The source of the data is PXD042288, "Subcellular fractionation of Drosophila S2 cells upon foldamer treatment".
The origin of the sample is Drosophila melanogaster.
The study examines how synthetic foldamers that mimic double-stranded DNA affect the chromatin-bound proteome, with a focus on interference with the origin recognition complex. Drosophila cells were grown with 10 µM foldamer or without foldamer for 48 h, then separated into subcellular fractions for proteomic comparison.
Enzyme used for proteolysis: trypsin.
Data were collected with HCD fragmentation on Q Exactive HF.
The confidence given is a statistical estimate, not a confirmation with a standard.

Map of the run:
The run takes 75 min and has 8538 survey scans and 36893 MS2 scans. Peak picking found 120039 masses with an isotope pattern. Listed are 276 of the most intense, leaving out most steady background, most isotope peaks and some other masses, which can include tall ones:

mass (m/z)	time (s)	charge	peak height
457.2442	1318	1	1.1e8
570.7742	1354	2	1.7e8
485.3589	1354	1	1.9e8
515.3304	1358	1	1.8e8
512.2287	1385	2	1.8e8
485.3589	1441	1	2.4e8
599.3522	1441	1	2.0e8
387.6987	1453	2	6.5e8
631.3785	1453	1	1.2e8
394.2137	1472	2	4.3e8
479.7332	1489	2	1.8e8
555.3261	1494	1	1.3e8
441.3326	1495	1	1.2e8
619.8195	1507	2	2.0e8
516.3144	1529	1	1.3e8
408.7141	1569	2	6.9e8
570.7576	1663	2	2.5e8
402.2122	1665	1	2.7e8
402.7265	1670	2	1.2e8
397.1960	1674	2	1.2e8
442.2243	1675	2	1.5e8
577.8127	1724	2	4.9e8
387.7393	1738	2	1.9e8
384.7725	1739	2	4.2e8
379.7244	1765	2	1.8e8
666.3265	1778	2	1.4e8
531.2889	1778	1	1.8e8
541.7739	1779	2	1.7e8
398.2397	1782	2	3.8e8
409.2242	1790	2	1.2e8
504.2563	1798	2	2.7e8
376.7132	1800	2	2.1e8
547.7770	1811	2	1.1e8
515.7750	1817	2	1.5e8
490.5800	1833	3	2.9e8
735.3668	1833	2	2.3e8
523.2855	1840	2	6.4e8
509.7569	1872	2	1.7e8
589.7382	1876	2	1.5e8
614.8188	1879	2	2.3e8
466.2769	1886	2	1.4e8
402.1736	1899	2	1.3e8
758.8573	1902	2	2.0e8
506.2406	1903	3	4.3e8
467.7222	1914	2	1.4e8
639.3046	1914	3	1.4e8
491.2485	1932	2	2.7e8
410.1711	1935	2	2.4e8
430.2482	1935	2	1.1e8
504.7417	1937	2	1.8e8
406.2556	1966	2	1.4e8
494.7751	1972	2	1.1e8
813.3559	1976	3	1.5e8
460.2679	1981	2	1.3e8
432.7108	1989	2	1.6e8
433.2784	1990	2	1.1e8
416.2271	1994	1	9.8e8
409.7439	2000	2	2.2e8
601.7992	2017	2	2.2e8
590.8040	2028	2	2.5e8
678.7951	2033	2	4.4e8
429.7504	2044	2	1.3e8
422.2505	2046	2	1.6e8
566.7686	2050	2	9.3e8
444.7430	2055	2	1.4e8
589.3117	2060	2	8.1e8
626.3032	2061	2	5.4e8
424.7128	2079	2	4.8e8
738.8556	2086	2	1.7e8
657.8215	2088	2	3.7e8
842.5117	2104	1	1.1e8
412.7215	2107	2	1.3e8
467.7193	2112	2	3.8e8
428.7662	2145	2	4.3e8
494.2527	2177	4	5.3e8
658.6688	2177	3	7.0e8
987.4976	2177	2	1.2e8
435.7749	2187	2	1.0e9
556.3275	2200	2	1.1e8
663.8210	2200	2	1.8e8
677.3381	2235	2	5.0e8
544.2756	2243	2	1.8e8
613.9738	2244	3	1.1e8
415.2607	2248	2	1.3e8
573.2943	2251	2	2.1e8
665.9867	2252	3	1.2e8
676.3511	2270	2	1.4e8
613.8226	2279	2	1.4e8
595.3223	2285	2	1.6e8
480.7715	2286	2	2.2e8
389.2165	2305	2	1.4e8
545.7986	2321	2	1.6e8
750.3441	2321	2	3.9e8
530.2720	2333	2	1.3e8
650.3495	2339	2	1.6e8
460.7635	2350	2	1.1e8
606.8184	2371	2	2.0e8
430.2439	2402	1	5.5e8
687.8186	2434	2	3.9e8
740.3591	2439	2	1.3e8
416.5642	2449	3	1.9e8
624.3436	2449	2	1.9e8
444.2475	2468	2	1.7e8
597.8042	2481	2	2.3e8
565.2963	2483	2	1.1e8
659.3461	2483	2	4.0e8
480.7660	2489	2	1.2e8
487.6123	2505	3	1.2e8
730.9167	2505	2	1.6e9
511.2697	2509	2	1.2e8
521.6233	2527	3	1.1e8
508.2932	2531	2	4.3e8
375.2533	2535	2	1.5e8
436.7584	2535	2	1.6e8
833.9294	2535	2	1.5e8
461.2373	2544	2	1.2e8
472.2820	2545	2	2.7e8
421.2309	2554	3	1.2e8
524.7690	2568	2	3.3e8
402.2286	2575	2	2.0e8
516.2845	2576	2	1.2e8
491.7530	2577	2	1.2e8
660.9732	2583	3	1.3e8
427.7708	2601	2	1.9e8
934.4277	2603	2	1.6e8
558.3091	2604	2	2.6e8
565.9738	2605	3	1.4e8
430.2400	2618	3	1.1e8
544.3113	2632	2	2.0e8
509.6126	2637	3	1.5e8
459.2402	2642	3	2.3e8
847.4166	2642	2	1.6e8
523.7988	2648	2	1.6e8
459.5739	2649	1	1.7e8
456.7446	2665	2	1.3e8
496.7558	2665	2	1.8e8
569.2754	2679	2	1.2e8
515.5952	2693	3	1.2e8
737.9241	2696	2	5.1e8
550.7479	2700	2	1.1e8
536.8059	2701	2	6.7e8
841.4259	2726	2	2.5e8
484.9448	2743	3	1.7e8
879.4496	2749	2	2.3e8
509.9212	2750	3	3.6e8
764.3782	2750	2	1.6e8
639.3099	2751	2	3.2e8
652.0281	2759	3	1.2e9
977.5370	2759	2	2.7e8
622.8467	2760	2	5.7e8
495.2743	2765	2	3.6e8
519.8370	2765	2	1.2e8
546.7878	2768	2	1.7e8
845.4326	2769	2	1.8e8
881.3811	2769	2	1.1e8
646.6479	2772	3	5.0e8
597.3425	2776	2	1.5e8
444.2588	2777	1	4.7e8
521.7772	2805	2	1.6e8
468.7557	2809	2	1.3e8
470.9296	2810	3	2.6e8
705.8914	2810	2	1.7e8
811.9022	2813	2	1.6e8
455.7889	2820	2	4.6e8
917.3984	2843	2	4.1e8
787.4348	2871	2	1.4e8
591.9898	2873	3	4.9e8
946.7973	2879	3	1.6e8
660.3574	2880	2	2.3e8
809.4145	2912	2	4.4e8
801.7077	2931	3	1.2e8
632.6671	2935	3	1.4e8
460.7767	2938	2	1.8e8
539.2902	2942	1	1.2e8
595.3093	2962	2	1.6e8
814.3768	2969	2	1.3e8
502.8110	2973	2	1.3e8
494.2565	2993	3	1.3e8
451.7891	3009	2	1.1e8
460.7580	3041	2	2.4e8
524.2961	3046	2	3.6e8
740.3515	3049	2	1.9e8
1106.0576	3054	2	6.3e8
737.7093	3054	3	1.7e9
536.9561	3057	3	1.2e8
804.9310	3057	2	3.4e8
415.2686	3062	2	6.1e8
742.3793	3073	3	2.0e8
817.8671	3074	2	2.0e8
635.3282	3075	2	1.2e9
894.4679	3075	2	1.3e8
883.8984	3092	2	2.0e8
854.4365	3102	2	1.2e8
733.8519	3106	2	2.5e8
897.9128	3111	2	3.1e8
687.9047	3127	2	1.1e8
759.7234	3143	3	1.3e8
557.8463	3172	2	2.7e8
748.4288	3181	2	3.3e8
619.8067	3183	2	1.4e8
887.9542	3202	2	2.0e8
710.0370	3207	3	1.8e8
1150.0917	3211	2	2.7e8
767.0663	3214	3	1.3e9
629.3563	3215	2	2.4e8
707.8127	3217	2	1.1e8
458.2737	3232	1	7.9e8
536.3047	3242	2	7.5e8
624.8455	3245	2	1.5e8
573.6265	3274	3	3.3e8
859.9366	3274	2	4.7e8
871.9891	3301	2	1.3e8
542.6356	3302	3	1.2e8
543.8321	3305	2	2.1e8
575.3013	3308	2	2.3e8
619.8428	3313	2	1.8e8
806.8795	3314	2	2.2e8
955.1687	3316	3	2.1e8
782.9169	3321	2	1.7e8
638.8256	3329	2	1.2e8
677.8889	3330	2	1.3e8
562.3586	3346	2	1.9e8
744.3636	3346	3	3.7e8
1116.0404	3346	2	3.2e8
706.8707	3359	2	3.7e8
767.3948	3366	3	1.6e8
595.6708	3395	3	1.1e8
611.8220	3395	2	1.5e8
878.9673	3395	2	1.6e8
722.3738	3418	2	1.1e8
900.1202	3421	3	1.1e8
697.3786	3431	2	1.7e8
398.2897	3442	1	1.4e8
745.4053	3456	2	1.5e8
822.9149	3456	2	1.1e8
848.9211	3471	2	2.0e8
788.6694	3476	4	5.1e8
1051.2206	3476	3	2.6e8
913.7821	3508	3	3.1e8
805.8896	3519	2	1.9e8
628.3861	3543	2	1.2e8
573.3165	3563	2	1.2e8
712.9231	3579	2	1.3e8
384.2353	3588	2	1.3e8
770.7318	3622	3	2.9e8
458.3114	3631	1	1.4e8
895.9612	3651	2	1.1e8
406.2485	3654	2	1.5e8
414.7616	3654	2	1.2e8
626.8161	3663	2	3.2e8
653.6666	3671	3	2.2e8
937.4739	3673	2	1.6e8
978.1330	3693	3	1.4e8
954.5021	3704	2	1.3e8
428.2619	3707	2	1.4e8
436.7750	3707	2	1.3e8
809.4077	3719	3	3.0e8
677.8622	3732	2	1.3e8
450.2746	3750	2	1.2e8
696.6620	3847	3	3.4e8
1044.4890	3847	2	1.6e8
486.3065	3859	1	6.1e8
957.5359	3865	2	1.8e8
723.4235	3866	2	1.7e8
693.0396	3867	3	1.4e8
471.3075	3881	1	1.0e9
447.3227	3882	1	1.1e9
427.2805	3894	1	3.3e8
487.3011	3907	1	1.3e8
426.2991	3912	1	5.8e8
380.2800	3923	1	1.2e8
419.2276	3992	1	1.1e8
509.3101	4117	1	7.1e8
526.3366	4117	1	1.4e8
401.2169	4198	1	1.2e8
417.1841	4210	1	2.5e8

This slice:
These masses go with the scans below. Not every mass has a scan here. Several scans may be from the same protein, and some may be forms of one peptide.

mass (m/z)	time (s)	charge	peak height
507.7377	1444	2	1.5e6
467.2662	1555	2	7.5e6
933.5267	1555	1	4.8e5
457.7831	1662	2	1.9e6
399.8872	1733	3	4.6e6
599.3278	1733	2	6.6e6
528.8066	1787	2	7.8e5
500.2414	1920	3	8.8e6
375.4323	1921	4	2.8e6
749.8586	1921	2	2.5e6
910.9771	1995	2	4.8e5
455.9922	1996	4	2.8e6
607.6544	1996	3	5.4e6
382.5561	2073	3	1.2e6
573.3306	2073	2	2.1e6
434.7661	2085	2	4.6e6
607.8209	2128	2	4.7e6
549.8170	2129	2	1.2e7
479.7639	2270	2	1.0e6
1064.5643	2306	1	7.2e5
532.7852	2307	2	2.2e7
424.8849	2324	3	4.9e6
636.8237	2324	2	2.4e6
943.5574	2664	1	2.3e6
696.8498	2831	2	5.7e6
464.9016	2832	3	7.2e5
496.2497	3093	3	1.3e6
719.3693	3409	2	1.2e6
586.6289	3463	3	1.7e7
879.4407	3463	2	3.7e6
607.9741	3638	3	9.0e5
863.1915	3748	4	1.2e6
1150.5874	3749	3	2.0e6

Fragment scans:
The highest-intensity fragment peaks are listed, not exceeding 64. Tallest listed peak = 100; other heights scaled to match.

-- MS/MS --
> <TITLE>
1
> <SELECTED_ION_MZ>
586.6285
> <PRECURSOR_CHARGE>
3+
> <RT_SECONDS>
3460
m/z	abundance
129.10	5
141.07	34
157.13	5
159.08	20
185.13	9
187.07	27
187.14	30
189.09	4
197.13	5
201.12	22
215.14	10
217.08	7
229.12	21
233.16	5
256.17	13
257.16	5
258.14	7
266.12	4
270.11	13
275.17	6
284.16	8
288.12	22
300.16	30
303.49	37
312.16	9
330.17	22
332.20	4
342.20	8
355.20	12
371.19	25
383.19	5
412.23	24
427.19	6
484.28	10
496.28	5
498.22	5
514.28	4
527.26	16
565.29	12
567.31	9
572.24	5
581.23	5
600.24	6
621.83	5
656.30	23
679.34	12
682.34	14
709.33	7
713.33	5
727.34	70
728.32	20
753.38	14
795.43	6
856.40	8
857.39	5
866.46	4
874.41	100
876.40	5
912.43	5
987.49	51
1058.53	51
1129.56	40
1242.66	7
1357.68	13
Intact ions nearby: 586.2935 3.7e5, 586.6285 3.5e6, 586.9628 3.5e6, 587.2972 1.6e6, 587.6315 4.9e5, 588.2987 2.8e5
Suggested sequence: ADTLDLAALFAEDHQK
Assignment confidence: 99%
Source protein: Phenylalanine--tRNA ligase alpha subunit (alpha-PheRS, Q9W3J5)
Fragment ions: 129.10 = y1-H2O; 157.13 = int LA-CO; 159.08 = a2; 185.13 = int LA; 187.07 = b2; 187.14 = int TL-CO; 189.09 = int DT-CO; 197.13 = int TL-H2O; 201.12 = int LD-CO; 215.14 = int TL; 217.08 = int DT; 229.12 = int LD; 256.17 = int LAA; 257.16 = y2-H2O; 258.14 = y2-NH3; 266.12 = int HQ; 270.11 = b3-H2O; 275.17 = y2; 288.12 = b3; 300.16 = int DLA; 312.16 = int DTL-H2O; 330.17 = int DTL; 342.20 = int LDL; 371.19 = int DLAA; 383.19 = b4-H2O; 412.23 = y3; 498.22 = b5-H2O; 527.26 = y4; 565.29 = y10++; 621.83 = y11++; 656.30 = y5; 679.34 = y12++; 682.34 = b7-H2O; 709.33 = y6-H2O; 727.34 = y6; 753.38 = b8-H2O; 856.40 = y7-H2O; 866.46 = b9-H2O; 874.41 = y7; 987.49 = y8; 1058.53 = y9; 1129.56 = y10; 1242.66 = y11; 1357.68 = y12

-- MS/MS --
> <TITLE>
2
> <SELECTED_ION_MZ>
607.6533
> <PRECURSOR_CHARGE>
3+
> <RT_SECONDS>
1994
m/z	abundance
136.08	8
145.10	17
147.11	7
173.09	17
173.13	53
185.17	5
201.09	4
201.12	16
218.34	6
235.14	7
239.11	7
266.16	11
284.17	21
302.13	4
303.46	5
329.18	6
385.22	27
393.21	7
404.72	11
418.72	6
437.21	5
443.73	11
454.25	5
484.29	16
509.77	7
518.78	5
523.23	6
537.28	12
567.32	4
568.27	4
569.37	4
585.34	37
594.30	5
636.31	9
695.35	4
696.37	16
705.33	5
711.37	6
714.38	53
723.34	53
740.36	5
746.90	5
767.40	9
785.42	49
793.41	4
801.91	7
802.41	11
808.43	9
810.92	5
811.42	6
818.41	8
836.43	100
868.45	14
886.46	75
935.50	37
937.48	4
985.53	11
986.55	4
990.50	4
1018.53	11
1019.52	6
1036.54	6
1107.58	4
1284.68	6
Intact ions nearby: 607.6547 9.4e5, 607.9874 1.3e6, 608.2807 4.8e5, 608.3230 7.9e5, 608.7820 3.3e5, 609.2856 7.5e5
Suggested sequence: SIQAHGELVTAETVTHK
Assignment confidence: 99%
Source protein: Phenylalanine--tRNA ligase alpha subunit (alpha-PheRS, Q9W3J5)
Fragment ions: 145.10 = int TA-CO; 147.11 = y1; 173.09 = int TA; 173.13 = a2; 201.09 = int AE; 201.12 = b2; 239.11 = int TH; 266.16 = y2-H2O; 284.17 = y2; 302.13 = int TAE; 329.18 = b3; 385.22 = y3; 393.21 = y7++; 418.72 = b8++; 437.21 = int HGEL; 443.73 = y8++; 484.29 = y4; 509.77 = b10-H2O++; 518.78 = b10++; 537.28 = b5; 567.32 = y5-H2O; 585.34 = y5; 594.30 = b6; 695.35 = a7; 696.37 = y6-H2O; 705.33 = b7-H2O; 711.37 = y13++; 714.38 = y6; 723.34 = b7; 746.90 = y14++; 767.40 = y7-H2O; 785.42 = y7; 801.91 = y15-H2O++; 802.41 = y15-NH3++; 808.43 = a8; 810.92 = y15++; 811.42 = y15++ isotope; 818.41 = b8-H2O; 836.43 = b8; 868.45 = y8-H2O; 886.46 = y8; 935.50 = b9; 985.53 = y9; 1018.53 = b10-H2O; 1019.52 = b10-NH3; 1036.54 = b10; 1107.58 = b11; 1284.68 = y12

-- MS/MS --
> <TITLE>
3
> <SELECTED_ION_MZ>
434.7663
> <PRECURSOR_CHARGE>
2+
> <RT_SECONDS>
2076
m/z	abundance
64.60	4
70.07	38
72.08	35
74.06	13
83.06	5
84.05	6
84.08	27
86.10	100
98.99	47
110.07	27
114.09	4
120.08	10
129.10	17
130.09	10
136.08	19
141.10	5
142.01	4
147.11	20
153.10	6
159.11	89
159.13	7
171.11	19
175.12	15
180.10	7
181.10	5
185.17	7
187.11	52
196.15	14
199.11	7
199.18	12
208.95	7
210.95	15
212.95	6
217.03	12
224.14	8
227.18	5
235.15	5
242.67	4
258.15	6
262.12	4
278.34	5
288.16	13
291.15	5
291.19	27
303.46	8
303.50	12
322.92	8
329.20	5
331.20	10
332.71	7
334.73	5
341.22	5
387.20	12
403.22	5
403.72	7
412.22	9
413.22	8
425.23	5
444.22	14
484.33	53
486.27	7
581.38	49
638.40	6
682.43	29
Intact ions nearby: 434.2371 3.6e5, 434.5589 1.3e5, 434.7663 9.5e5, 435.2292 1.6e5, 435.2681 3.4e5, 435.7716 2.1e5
Suggested sequence: SVTPPLVR
Assignment confidence: 90%
Source protein: Phenylalanine--tRNA ligase alpha subunit (alpha-PheRS, Q9W3J5)
Fragment ions: 70.07 = imm(P); 72.08 = imm(V); 74.06 = imm(T); 86.10 = imm(L/I); 159.11 = a2; 171.11 = int TP-CO; 175.12 = y1; 181.10 = int TP-H2O; 187.11 = b2; 199.11 = int TP; 242.67 = y4++; 288.16 = b3; 291.19 = y5++; 332.71 = y6-H2O++; 484.33 = y4; 581.38 = y5; 682.43 = y6

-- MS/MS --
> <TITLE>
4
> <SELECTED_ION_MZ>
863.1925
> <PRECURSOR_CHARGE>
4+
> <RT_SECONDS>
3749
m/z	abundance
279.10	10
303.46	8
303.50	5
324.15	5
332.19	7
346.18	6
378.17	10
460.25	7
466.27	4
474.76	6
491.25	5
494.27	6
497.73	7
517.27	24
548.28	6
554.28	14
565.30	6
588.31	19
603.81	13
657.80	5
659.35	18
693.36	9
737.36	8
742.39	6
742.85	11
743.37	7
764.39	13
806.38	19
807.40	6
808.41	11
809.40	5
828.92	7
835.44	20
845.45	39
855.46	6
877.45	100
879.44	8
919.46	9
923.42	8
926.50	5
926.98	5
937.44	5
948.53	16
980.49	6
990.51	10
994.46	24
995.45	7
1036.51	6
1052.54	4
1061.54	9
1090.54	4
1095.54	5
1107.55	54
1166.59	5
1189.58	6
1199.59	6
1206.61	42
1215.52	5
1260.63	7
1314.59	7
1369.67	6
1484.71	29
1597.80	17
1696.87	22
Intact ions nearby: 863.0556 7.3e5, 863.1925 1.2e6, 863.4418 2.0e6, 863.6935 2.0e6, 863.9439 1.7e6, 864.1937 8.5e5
Suggested sequence: AVVENGSHEALVYDLVPPEGIAQAALM[+15.9949]AAGGANAK
Assignment confidence: 99%
Source protein: Phenylalanine--tRNA ligase alpha subunit (alpha-PheRS, Q9W3J5)
Fragment ions: 279.10 = int YD; 324.15 = int PPE; 332.19 = y3; 378.17 = int VYD; 460.25 = y5; 491.25 = int LVYD; 494.27 = int PPEGI; 497.73 = b10++; 517.27 = y6; 554.28 = b11++; 565.30 = int PPEGIA; 588.31 = y7; 603.81 = b12++; 659.35 = y8; 742.85 = b14++; 806.38 = y9; 828.92 = y18++; 845.45 = y19-CH4SO++; 877.45 = y19++; 919.46 = y10; 923.42 = b9; 926.50 = y11-CH4SO; 926.98 = y20++; 990.51 = y11; 994.46 = b10; 1061.54 = y12; 1095.54 = b21++; 1107.55 = b11; 1189.58 = y13; 1206.61 = b12; 1260.63 = y14; 1369.67 = b13; 1484.71 = b14; 1597.80 = b15; 1696.87 = b16

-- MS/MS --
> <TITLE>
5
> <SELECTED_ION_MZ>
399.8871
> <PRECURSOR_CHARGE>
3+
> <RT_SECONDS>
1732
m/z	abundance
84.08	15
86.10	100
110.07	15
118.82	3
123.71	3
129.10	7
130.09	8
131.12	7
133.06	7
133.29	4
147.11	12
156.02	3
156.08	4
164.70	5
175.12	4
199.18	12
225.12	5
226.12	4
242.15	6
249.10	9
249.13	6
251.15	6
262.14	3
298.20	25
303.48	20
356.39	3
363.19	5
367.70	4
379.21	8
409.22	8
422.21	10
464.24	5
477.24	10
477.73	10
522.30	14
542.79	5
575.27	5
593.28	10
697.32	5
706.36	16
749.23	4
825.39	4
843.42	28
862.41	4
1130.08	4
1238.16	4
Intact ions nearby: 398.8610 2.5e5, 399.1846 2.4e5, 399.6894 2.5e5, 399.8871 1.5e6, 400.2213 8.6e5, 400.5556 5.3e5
Suggested sequence: ILQHLETTDK
Assignment confidence: 98%
Source protein: Phenylalanine--tRNA ligase alpha subunit (alpha-PheRS, Q9W3J5)
Fragment ions: 84.08 = imm(K-NH3); 86.10 = imm(L/I); 110.07 = imm(H); 129.10 = y1-H2O; 130.09 = y1-NH3; 147.11 = y1; 199.18 = a2; 242.15 = int LQ; 251.15 = int HL; 262.14 = y2; 363.19 = y3; 379.21 = int LQH; 422.21 = y7++; 464.24 = y4; 477.24 = y8-H2O++; 477.73 = y8-NH3++; 542.79 = y9++; 575.27 = y5-H2O; 593.28 = y5; 706.36 = y6; 843.42 = y7

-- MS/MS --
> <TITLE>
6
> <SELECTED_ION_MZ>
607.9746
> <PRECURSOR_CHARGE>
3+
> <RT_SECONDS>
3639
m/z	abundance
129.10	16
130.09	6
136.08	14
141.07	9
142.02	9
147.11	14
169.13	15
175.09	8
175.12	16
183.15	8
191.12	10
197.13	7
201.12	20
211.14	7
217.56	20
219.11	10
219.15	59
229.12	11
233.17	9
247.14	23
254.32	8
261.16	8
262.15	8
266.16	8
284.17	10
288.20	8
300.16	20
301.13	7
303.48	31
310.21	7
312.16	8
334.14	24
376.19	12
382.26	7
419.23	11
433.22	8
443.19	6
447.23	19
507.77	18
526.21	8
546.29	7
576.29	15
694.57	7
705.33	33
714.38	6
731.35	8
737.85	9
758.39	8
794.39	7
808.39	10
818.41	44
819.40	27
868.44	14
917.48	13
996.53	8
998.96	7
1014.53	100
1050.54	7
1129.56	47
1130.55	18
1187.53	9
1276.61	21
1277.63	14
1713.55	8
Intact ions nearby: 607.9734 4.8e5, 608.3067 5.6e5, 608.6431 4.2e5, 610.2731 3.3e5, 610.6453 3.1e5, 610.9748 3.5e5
Suggested sequence: VFADLFDPVIEEYHK
Assignment confidence: 99%
Source protein: arginine kinase (CG5144-RA, T1W135)
Fragment ions: 129.10 = y1-H2O; 130.09 = y1-NH3; 136.08 = imm(Y); 147.11 = y1; 169.13 = int PV-CO; 191.12 = int FA-CO; 197.13 = int PV; 201.12 = int DL-CO; 219.11 = int FA; 219.15 = a2; 229.12 = int DL; 233.17 = int LF-CO; 247.14 = b2; 261.16 = int LF; 266.16 = y2-H2O; 284.17 = y2; 300.16 = int ADL; 310.21 = int PVI; 312.16 = int DPV; 334.14 = int FAD; 376.19 = int DLF; 447.23 = y3; 507.77 = y8++; 546.29 = b5; 576.29 = y4; 705.33 = y5; 808.39 = b7; 818.41 = y6; 917.48 = y7; 996.53 = y8-H2O; 1014.53 = y8; 1129.56 = y9; 1276.61 = y10

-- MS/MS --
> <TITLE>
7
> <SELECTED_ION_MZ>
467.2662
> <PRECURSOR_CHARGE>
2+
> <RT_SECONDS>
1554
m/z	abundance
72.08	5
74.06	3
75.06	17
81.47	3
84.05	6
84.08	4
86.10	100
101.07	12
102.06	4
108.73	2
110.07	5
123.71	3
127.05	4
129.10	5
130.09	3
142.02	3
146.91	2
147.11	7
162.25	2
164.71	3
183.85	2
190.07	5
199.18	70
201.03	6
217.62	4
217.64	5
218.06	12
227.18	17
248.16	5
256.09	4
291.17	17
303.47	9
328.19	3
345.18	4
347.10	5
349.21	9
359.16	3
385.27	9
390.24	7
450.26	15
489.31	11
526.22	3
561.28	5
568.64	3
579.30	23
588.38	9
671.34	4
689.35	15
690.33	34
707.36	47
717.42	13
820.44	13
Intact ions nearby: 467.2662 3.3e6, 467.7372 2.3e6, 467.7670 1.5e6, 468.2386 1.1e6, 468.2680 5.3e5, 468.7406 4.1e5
Suggested sequence: LLQETTTK
Assignment confidence: 99%
Source protein: Phenylalanine--tRNA ligase alpha subunit (alpha-PheRS, Q9W3J5)
Fragment ions: 74.06 = imm(T); 84.05 = imm(E-H2O); 84.08 = imm(K-NH3); 86.10 = imm(L/I); 101.07 = imm(Q); 102.06 = imm(E); 129.10 = y1-H2O; 130.09 = y1-NH3; 147.11 = y1; 199.18 = a2; 227.18 = b2; 248.16 = y2; 345.18 = y6-H2O++; 349.21 = y3; 359.16 = int QET; 450.26 = y4; 579.30 = y5; 689.35 = y6-H2O; 690.33 = y6-NH3; 707.36 = y6; 820.44 = y7

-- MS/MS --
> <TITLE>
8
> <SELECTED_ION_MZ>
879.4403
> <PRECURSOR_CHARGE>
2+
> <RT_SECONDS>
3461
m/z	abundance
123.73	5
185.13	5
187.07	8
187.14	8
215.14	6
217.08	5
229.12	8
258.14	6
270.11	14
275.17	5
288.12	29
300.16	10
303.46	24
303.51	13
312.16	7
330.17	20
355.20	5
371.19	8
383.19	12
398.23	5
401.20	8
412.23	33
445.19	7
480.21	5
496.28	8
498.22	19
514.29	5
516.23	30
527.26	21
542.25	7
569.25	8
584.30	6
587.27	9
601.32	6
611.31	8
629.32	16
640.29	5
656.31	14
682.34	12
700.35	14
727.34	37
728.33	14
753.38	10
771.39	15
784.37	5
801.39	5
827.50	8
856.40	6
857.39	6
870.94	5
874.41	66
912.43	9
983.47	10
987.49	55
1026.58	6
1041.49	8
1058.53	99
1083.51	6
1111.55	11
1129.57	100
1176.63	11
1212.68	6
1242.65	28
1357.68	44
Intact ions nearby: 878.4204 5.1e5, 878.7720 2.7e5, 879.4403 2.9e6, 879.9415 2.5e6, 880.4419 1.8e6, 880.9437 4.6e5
The same neutral mass as scan 1, at another charge and at about the same time. The peaks in common include scan 1's y5, y6, y7, y8, y9, y10, y11 and y12.
Suggested sequence: ADTLDLAALFAEDHQK
Assignment confidence: 99%
Source protein: Phenylalanine--tRNA ligase alpha subunit (alpha-PheRS, Q9W3J5)
Fragment ions: 185.13 = int LA; 187.07 = b2; 187.14 = int TL-CO; 215.14 = int TL; 217.08 = int DT; 229.12 = int LD; 258.14 = y2-NH3; 270.11 = b3-H2O; 275.17 = y2; 288.12 = b3; 300.16 = int DLA; 312.16 = int DTL-H2O; 330.17 = int DTL; 371.19 = int DLAA; 383.19 = b4-H2O; 401.20 = b4; 412.23 = y3; 445.19 = int DTLD; 498.22 = b5-H2O; 516.23 = b5; 527.26 = y4; 601.32 = a6; 611.31 = b6-H2O; 629.32 = b6; 656.31 = y5; 682.34 = b7-H2O; 700.35 = b7; 727.34 = y6; 753.38 = b8-H2O; 771.39 = b8; 856.40 = y7-H2O; 857.39 = y7-NH3; 874.41 = y7; 987.49 = y8; 1058.53 = y9; 1111.55 = y10-H2O; 1129.57 = y10; 1242.65 = y11; 1357.68 = y12

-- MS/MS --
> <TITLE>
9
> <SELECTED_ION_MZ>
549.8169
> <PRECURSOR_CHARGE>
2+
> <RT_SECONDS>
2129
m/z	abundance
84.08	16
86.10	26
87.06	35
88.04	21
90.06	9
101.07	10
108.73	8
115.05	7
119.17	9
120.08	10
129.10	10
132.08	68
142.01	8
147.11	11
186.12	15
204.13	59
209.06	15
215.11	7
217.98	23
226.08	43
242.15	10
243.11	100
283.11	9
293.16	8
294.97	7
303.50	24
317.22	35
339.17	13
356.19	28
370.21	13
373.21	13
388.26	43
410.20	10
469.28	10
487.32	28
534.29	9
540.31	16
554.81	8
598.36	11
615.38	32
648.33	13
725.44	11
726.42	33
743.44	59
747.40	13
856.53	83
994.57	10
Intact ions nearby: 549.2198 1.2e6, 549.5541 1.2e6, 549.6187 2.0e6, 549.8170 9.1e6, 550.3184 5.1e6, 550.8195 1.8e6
Suggested sequence: NQLQQVALGK
Assignment confidence: 99%
Source protein: Phenylalanine--tRNA ligase alpha subunit (alpha-PheRS, Q9W3J5)
Fragment ions: 84.08 = imm(K-NH3); 86.10 = imm(L/I); 87.06 = a1; 101.07 = imm(Q); 129.10 = y1-H2O; 147.11 = y1; 186.12 = y2-H2O; 204.13 = y2; 215.11 = a2; 226.08 = b2-NH3; 242.15 = int QL; 243.11 = b2; 317.22 = y3; 339.17 = b3-NH3; 356.19 = b3; 370.21 = int QLQ; 388.26 = y4; 469.28 = int LQQV; 487.32 = y5; 598.36 = y6-NH3; 615.38 = y6; 726.42 = y7-NH3; 743.44 = y7; 856.53 = y8

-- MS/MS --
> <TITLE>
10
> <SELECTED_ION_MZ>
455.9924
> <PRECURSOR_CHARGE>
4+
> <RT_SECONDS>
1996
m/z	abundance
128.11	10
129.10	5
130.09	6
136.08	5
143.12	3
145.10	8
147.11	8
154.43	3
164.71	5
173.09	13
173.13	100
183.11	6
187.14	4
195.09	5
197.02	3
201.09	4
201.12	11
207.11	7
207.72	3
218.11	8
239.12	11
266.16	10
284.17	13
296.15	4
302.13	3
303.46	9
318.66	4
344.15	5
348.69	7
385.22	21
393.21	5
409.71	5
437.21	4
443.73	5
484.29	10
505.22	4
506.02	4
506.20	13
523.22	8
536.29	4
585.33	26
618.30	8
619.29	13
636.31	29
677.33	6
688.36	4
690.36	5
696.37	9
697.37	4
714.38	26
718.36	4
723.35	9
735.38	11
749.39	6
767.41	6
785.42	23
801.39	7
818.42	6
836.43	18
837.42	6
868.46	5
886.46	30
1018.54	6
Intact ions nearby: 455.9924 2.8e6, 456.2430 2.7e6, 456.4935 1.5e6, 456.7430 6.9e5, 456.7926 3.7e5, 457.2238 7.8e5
Same neutral mass as scan 2, in a different charge state and at about the same time. The peaks in common include scan 2's y3, y4, y5, y6, y7, y7++, y8 and y8++.
Suggested sequence: SIQAHGELVTAETVTHK
Assignment confidence: 99%
Source protein: Phenylalanine--tRNA ligase alpha subunit (alpha-PheRS, Q9W3J5)
Fragment ions: 129.10 = y1-H2O; 130.09 = y1-NH3; 145.10 = int TA-CO; 147.11 = y1; 173.09 = int TA; 173.13 = a2; 183.11 = b2-H2O; 195.09 = int HG; 201.09 = int AE; 201.12 = b2; 239.12 = int TH; 266.16 = y2-H2O; 284.17 = y2; 296.15 = y8+++; 302.13 = int TAE; 348.69 = y6-H2O++; 385.22 = y3; 393.21 = y7++; 409.71 = b8-H2O++; 437.21 = int HGEL; 443.73 = y8++; 484.29 = y4; 585.33 = y5; 696.37 = y6-H2O; 714.38 = y6; 723.35 = b7; 767.41 = y7-H2O; 785.42 = y7; 818.42 = b8-H2O; 836.43 = b8; 868.46 = y8-H2O; 886.46 = y8; 1018.54 = b10-H2O

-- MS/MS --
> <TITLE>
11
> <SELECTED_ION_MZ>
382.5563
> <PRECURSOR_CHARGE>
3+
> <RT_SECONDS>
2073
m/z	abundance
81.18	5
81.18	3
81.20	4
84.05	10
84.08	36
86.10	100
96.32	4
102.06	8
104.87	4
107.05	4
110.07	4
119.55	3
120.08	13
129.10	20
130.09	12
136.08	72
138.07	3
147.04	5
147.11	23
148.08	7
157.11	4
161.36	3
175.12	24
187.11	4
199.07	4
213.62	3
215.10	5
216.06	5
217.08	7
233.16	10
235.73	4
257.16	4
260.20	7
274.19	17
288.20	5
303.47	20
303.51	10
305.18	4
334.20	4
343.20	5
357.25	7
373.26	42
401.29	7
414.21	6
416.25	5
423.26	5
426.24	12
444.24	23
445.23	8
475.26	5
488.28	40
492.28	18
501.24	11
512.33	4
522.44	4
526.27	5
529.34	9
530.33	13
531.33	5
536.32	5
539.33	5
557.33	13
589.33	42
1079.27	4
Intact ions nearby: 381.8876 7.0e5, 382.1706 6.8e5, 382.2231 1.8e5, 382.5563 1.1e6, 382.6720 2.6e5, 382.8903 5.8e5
Suggested sequence: KVDTITDVVR
Assignment confidence: 99%
Source protein: Phenylalanine--tRNA ligase alpha subunit (alpha-PheRS, Q9W3J5)
Fragment ions: 84.08 = imm(K-NH3); 86.10 = imm(L/I); 157.11 = y1-H2O; 175.12 = y1; 187.11 = int VD-CO; 199.07 = int DT-H2O; 213.62 = b4-H2O++; 215.10 = int VD; 217.08 = int DT; 257.16 = y2-NH3; 274.19 = y2; 343.20 = b3; 373.26 = y3; 416.25 = a4; 426.24 = b4-H2O; 444.24 = b4; 488.28 = y4; 529.34 = a5; 539.33 = b5-H2O; 557.33 = b5; 589.33 = y5

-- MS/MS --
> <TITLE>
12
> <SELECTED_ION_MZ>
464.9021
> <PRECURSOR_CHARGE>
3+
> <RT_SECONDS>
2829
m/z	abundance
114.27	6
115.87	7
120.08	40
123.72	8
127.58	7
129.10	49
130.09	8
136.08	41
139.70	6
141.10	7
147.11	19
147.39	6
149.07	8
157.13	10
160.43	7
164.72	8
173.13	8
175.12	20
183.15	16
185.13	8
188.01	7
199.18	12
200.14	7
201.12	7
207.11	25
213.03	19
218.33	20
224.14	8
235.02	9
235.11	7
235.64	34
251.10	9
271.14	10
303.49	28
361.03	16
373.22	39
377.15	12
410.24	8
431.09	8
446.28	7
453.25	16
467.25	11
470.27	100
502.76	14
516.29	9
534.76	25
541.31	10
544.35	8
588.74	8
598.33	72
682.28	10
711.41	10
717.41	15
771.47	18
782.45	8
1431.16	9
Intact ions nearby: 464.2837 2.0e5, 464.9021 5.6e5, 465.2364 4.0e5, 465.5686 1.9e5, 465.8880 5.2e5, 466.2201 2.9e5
Suggested sequence: AYNFDALGAPPTR
Assignment confidence: 99%
Source protein: Phenylalanine--tRNA ligase alpha subunit (alpha-PheRS, Q9W3J5)
Fragment ions: 120.08 = imm(F); 136.08 = imm(Y); 157.13 = int AL-CO; 175.12 = y1; 185.13 = int AL; 207.11 = a2; 235.11 = b2; 235.64 = y4++; 373.22 = y3; 377.15 = int NFD; 453.25 = y4-NH3; 470.27 = y4; 541.31 = y5; 598.33 = y6; 682.28 = b6; 711.41 = y7; 782.45 = y8

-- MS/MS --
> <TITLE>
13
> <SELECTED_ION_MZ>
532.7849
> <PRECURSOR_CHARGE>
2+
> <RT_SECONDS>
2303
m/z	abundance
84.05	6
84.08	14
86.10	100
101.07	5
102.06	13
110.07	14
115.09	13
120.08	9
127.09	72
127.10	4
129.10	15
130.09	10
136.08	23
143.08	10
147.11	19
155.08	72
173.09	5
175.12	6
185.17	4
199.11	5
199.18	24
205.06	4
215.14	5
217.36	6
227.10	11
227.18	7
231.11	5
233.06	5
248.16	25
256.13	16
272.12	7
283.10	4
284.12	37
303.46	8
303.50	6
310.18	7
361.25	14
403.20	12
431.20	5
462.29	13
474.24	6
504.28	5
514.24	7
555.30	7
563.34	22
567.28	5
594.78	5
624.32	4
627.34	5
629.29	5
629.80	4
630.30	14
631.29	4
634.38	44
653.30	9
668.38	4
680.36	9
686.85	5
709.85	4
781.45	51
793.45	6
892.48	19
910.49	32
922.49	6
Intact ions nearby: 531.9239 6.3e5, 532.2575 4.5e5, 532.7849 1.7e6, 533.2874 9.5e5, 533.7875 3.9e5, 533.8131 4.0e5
Suggested sequence: GPEFATTLTK
Assignment confidence: 99%
Source protein: Phenylalanine--tRNA ligase alpha subunit (alpha-PheRS, Q9W3J5)
Fragment ions: 84.05 = imm(E-H2O); 84.08 = imm(K-NH3); 86.10 = imm(L/I); 102.06 = imm(E); 120.08 = imm(F); 127.09 = a2; 129.10 = y1-H2O; 130.09 = y1-NH3; 147.11 = y1; 155.08 = b2; 173.09 = int AT; 199.11 = int PE-CO; 215.14 = int TL; 227.10 = int PE; 248.16 = y2; 256.13 = a3; 284.12 = b3; 361.25 = y3; 403.20 = a4; 431.20 = b4; 462.29 = y4; 504.28 = y9++; 563.34 = y5; 634.38 = y6; 781.45 = y7; 892.48 = y8-H2O; 910.49 = y8

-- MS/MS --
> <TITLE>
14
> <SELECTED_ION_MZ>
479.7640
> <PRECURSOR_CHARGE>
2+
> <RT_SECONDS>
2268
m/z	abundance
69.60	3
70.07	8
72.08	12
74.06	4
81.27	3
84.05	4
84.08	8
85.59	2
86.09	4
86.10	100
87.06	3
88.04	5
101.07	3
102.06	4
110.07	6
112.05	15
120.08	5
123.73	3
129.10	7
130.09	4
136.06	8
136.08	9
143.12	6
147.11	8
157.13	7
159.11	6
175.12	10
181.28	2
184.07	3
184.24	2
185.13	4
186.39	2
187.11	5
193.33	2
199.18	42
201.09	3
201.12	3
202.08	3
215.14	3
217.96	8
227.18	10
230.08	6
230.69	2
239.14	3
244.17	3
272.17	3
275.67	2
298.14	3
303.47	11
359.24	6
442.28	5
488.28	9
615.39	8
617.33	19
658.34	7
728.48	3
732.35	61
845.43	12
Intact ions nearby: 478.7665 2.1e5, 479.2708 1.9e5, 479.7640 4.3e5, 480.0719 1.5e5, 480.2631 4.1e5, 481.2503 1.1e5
Suggested sequence: LLDEEIAR
Assignment confidence: 95%
Source protein: Protein held out wings (how, O01367)
Fragment ions: 84.05 = imm(E-H2O); 86.10 = imm(L/I); 88.04 = imm(D); 102.06 = imm(E); 157.13 = int IA-CO; 175.12 = y1; 185.13 = int IA; 199.18 = a2; 227.18 = b2; 359.24 = y3; 488.28 = y4; 617.33 = y5; 732.35 = y6; 845.43 = y7

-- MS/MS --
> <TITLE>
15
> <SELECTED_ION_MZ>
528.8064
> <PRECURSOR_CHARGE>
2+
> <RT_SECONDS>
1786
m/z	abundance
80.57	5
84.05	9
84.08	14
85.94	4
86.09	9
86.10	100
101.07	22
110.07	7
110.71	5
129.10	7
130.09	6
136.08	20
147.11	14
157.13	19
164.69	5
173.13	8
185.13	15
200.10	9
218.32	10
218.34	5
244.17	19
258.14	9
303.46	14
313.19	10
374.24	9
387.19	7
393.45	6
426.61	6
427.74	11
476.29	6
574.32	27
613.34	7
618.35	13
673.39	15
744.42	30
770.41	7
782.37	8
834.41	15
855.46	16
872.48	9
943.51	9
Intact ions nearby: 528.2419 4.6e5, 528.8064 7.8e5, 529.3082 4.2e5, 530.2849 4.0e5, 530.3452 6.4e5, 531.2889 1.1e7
Suggested sequence: LAQAVAEVQK
Assignment confidence: 99%
Source protein: Protein held out wings (how, O01367)
Fragment ions: 84.05 = imm(E-H2O); 84.08 = imm(K-NH3); 86.10 = imm(L/I); 101.07 = imm(Q); 129.10 = y1-H2O; 130.09 = y1-NH3; 147.11 = y1; 157.13 = a2; 185.13 = b2; 200.10 = int AQ; 258.14 = y2-NH3; 313.19 = b3; 374.24 = y3; 427.74 = y8-H2O++; 574.32 = y5; 673.39 = y6; 744.42 = y7; 855.46 = y8-NH3; 872.48 = y8

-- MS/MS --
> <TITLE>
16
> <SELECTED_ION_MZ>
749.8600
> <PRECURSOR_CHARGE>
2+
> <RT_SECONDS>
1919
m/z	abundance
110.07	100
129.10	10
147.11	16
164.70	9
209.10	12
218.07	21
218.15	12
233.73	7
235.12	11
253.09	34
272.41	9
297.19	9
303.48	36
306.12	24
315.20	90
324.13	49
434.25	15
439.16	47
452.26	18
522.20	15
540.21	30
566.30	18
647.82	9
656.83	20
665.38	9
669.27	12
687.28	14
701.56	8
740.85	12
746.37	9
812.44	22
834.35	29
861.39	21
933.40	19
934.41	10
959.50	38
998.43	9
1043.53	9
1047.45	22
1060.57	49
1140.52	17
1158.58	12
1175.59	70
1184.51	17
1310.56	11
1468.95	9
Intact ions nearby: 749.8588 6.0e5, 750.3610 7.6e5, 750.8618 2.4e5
Suggested sequence: DAHDTFFVNHPAK
Assignment confidence: 99%
Source protein: Phenylalanine--tRNA ligase alpha subunit (alpha-PheRS, Q9W3J5)
Fragment ions: 110.07 = imm(H); 129.10 = y1-H2O; 147.11 = y1; 209.10 = int AH; 218.15 = y2; 253.09 = int HD; 297.19 = y3-H2O; 306.12 = b3-H2O; 315.20 = y3; 324.13 = b3; 434.25 = y4-H2O; 439.16 = b4; 452.26 = y4; 522.20 = b5-H2O; 540.21 = b5; 566.30 = y5; 647.82 = y11-H2O++; 656.83 = y11++; 665.38 = y6; 669.27 = b6-H2O; 687.28 = b6; 740.85 = parent-H2O++; 812.44 = y7; 834.35 = b7; 959.50 = y8; 1043.53 = y9-NH3; 1047.45 = b9; 1060.57 = y9; 1175.59 = y10; 1184.51 = b10

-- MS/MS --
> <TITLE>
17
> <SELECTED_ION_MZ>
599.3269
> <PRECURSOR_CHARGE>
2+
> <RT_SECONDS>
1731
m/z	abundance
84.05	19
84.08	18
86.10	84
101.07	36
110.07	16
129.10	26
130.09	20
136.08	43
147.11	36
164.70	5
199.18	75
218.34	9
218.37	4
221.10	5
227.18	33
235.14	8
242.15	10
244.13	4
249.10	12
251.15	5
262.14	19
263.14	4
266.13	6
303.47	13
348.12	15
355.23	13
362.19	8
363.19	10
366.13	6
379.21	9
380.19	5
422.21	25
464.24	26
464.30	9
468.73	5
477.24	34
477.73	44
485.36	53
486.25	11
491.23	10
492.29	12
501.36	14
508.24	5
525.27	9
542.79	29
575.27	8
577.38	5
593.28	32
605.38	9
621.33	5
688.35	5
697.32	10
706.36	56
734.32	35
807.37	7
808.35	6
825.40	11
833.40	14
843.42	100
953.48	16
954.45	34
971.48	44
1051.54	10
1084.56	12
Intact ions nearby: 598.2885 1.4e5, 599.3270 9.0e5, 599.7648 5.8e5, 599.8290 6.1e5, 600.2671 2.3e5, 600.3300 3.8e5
The same neutral mass as scan 5, in a different charge state and at about the same time. Shared peaks include scan 5's y2, y3, y4, y5, y6, y7, y7++ and y9++.
Suggested sequence: ILQHLETTDK
Assignment confidence: 99%
Source protein: Phenylalanine--tRNA ligase alpha subunit (alpha-PheRS, Q9W3J5)
Fragment ions: 84.05 = imm(E-H2O); 84.08 = imm(K-NH3); 86.10 = imm(L/I); 101.07 = imm(Q); 110.07 = imm(H); 129.10 = y1-H2O; 130.09 = y1-NH3; 147.11 = y1; 199.18 = a2; 227.18 = b2; 242.15 = int LQ; 244.13 = y2-H2O; 251.15 = int HL; 262.14 = y2; 266.13 = int QH; 355.23 = b3; 362.19 = int HLE-H2O; 363.19 = y3; 379.21 = int LQH; 380.19 = int HLE; 422.21 = y7++; 464.24 = y4; 464.30 = a4; 477.24 = y8-H2O++; 477.73 = y8-NH3++; 486.25 = y8++; 492.29 = b4; 542.79 = y9++; 575.27 = y5-H2O; 577.38 = a5; 593.28 = y5; 605.38 = b5; 688.35 = y6-H2O; 706.36 = y6; 843.42 = y7; 953.48 = y8-H2O; 954.45 = y8-NH3; 971.48 = y8; 1051.54 = b9; 1084.56 = y9

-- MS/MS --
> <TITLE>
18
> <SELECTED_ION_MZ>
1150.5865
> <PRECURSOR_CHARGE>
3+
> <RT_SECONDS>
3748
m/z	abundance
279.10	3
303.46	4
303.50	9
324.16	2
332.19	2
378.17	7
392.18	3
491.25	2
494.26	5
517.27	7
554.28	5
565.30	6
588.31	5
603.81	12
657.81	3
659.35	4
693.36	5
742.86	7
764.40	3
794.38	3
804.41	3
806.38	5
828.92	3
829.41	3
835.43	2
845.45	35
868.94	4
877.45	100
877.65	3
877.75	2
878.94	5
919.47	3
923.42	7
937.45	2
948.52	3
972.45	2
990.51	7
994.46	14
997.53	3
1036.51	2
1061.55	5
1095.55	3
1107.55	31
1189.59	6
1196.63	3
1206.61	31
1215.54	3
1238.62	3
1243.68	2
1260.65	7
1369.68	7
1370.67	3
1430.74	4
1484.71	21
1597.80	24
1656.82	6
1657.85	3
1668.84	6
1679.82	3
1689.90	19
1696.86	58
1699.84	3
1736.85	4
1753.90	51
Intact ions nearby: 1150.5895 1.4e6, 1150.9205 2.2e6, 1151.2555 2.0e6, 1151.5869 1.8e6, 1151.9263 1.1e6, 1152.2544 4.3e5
Same neutral mass as scan 4, in a different charge state and at about the same time. The peaks in common include scan 4's y9, y10, y11, y12, y13, y14, y18++ and y19++.
Suggested sequence: AVVENGSHEALVYDLVPPEGIAQAALM[+15.9949]AAGGANAK
Assignment confidence: 99%
Source protein: Phenylalanine--tRNA ligase alpha subunit (alpha-PheRS, Q9W3J5)
Fragment ions: 279.10 = int YD; 324.16 = int PPE; 332.19 = y3; 378.17 = int VYD; 392.18 = int YDL; 491.25 = int LVYD; 494.26 = int PPEGI; 517.27 = y6; 554.28 = b11++; 565.30 = int PPEGIA; 588.31 = y7; 603.81 = b12++; 659.35 = y8; 742.86 = b14++; 794.38 = b8; 806.38 = y9; 828.92 = y18++; 845.45 = y19-CH4SO++; 868.94 = y19-NH3++; 877.45 = y19++; 919.47 = y10; 923.42 = b9; 937.45 = b18-NH3++; 990.51 = y11; 994.46 = b10; 1061.55 = y12; 1095.55 = b21++; 1107.55 = b11; 1189.59 = y13; 1206.61 = b12; 1260.65 = y14; 1369.68 = b13; 1430.74 = y16; 1484.71 = b14; 1597.80 = b15; 1656.82 = y18; 1679.82 = b16-NH3; 1689.90 = y19-CH4SO; 1696.86 = b16; 1736.85 = y19-NH3; 1753.90 = y19

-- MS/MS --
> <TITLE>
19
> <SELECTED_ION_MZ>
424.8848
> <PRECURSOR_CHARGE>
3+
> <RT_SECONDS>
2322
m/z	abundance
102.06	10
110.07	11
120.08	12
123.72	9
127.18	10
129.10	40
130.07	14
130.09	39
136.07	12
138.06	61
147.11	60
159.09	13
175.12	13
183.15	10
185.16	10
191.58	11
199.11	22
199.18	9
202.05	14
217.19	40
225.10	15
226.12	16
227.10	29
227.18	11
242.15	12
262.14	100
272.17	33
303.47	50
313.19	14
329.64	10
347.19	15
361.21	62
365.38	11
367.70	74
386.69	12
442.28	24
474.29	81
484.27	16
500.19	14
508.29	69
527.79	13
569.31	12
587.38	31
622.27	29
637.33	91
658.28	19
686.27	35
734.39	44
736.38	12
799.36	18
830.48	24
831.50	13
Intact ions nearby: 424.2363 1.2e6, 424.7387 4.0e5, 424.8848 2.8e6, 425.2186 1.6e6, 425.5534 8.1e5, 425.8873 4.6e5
Suggested sequence: AM[+15.9949]SHGWILVDK
Assignment confidence: 99%
Source protein: Phenylalanine--tRNA ligase alpha subunit (alpha-PheRS, Q9W3J5)
Fragment ions: 110.07 = imm(H); 129.10 = y1-H2O; 130.09 = y1-NH3; 147.11 = y1; 159.09 = imm(W); 262.14 = y2; 361.21 = y3; 474.29 = y4; 484.27 = y8++; 500.19 = b5; 527.79 = y9++; 587.38 = y5; 622.27 = b6-CH4SO; 658.28 = a6; 686.27 = b6; 799.36 = b7; 830.48 = y7

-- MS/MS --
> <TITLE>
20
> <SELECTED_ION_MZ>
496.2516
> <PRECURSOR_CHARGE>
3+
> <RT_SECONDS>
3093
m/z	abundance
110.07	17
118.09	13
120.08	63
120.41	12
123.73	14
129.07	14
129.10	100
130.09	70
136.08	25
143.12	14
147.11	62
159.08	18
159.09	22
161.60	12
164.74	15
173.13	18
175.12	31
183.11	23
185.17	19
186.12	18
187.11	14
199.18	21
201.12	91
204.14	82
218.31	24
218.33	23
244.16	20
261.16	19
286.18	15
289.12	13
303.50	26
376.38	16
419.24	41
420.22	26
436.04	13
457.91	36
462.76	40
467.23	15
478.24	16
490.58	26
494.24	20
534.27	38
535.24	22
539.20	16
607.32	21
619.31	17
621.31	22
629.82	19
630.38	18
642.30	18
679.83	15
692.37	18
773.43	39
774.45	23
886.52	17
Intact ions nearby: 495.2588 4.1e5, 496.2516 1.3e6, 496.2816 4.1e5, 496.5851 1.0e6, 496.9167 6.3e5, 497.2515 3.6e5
Suggested sequence: unassigned

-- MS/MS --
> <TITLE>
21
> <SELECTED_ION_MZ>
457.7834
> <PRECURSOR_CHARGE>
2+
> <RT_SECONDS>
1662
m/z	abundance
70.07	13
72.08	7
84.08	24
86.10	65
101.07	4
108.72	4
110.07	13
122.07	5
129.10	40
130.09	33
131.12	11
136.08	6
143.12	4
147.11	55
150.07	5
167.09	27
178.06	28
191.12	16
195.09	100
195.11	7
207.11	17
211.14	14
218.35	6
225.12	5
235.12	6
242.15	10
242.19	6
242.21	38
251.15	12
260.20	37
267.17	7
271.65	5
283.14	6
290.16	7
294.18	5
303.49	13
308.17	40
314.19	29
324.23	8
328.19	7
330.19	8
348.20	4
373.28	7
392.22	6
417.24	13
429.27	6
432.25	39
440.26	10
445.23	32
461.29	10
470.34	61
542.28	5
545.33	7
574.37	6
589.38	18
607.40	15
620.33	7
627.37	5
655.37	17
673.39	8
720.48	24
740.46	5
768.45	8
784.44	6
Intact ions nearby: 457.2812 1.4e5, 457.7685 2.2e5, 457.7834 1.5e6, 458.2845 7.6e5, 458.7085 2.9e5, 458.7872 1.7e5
Suggested sequence: GHLHPLLK
Assignment confidence: 99%
Source protein: Phenylalanine--tRNA ligase alpha subunit (alpha-PheRS, Q9W3J5)
Fragment ions: 70.07 = imm(P); 84.08 = imm(K-NH3); 86.10 = imm(L/I); 110.07 = imm(H); 129.10 = y1-H2O; 130.09 = y1-NH3; 147.11 = y1; 167.09 = a2; 195.09 = b2; 211.14 = int PL; 235.12 = int HP; 242.19 = y2-H2O; 251.15 = int HL; 260.20 = y2; 271.65 = b5++; 290.16 = b3-H2O; 308.17 = b3; 324.23 = int PLL; 328.19 = b6++; 348.20 = int LHP; 373.28 = y3; 417.24 = a4; 429.27 = y7++; 445.23 = b4; 461.29 = int LHPL; 470.34 = y4; 542.28 = b5; 607.40 = y5; 655.37 = b6; 720.48 = y6; 740.46 = a7; 768.45 = b7

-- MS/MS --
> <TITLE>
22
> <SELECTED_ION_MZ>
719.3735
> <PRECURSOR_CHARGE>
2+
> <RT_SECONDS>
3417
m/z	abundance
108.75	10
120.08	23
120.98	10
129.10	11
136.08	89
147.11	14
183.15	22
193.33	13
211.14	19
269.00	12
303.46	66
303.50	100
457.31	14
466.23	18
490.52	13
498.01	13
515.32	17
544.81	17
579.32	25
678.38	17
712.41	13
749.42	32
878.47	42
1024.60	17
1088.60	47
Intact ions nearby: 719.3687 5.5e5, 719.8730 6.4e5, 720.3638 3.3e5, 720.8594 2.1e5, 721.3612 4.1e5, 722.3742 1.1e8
Suggested sequence: no reliable match

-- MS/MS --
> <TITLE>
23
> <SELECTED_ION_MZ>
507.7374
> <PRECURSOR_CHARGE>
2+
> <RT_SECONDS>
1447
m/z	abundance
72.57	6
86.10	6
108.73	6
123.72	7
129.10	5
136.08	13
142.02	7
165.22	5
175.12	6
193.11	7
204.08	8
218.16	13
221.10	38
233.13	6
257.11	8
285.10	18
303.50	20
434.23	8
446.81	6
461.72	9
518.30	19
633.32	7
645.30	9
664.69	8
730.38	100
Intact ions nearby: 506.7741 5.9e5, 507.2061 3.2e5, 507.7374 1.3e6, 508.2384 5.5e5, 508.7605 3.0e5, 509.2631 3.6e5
Suggested sequence: M[+15.9949]HPDLTER
Assignment confidence: 99%
Source protein: Phenylalanine--tRNA ligase alpha subunit (alpha-PheRS, Q9W3J5)
Fragment ions: 86.10 = imm(L/I); 175.12 = y1; 221.10 = b2-CH4SO; 257.11 = a2; 285.10 = b2; 434.23 = y7++; 518.30 = y4; 633.32 = y5; 730.38 = y6

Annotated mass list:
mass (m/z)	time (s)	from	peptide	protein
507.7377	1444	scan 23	M[+15.9949]HPDLTER	alpha-PheRS
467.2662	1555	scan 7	LLQETTTK	alpha-PheRS
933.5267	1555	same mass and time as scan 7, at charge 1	LLQETTTK	alpha-PheRS
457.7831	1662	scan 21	GHLHPLLK	alpha-PheRS
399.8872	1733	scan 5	ILQHLETTDK	alpha-PheRS
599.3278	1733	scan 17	ILQHLETTDK	alpha-PheRS
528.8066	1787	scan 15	LAQAVAEVQK	how
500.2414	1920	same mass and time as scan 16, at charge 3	DAHDTFFVNHPAK	alpha-PheRS
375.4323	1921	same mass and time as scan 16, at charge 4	DAHDTFFVNHPAK	alpha-PheRS
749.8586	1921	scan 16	DAHDTFFVNHPAK	alpha-PheRS
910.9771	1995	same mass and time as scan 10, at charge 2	SIQAHGELVTAETVTHK	alpha-PheRS
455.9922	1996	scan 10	SIQAHGELVTAETVTHK	alpha-PheRS
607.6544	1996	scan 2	SIQAHGELVTAETVTHK	alpha-PheRS
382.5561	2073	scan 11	KVDTITDVVR	alpha-PheRS
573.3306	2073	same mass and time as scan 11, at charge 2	KVDTITDVVR	alpha-PheRS
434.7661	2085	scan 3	SVTPPLVR	alpha-PheRS
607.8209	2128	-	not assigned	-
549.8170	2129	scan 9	NQLQQVALGK	alpha-PheRS
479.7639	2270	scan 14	LLDEEIAR	how
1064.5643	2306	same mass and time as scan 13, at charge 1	GPEFATTLTK	alpha-PheRS
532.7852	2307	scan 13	GPEFATTLTK	alpha-PheRS
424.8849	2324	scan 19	AM[+15.9949]SHGWILVDK	alpha-PheRS
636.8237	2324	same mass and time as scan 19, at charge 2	AM[+15.9949]SHGWILVDK	alpha-PheRS
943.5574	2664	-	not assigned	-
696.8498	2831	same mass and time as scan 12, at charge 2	AYNFDALGAPPTR	alpha-PheRS
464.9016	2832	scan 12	AYNFDALGAPPTR	alpha-PheRS
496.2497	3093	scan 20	not assigned	-
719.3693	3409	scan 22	not assigned	-
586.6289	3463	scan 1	ADTLDLAALFAEDHQK	alpha-PheRS
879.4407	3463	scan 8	ADTLDLAALFAEDHQK	alpha-PheRS
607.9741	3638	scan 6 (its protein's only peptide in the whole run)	VFADLFDPVIEEYHK	arginine kinase (T1W135) (rests on one peptide)
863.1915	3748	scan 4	AVVENGSHEALVYDLVPPEGIAQAALM[+15.9949]AAGGANAK	alpha-PheRS
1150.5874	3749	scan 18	AVVENGSHEALVYDLVPPEGIAQAALM[+15.9949]AAGGANAK	alpha-PheRS

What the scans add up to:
- Scans 1, 2, 3, 4, 5, 7, 8, 9, 10, 11, 12, 13, 16, 17, 18, 19, 21 and 23: 14 peptides of Phenylalanine--tRNA ligase alpha subunit (alpha-PheRS, Q9W3J5). These scans cover residues 1-34, 41-57, 67-101, 107-125, 127-146, 163-170, 177-186, 208-228 and 271-283 of its 498 residues.
- Scans 14 and 15: 2 peptides of Protein held out wings (how, O01367). These scans cover residues 102-109 and 223-232 of its 405 residues.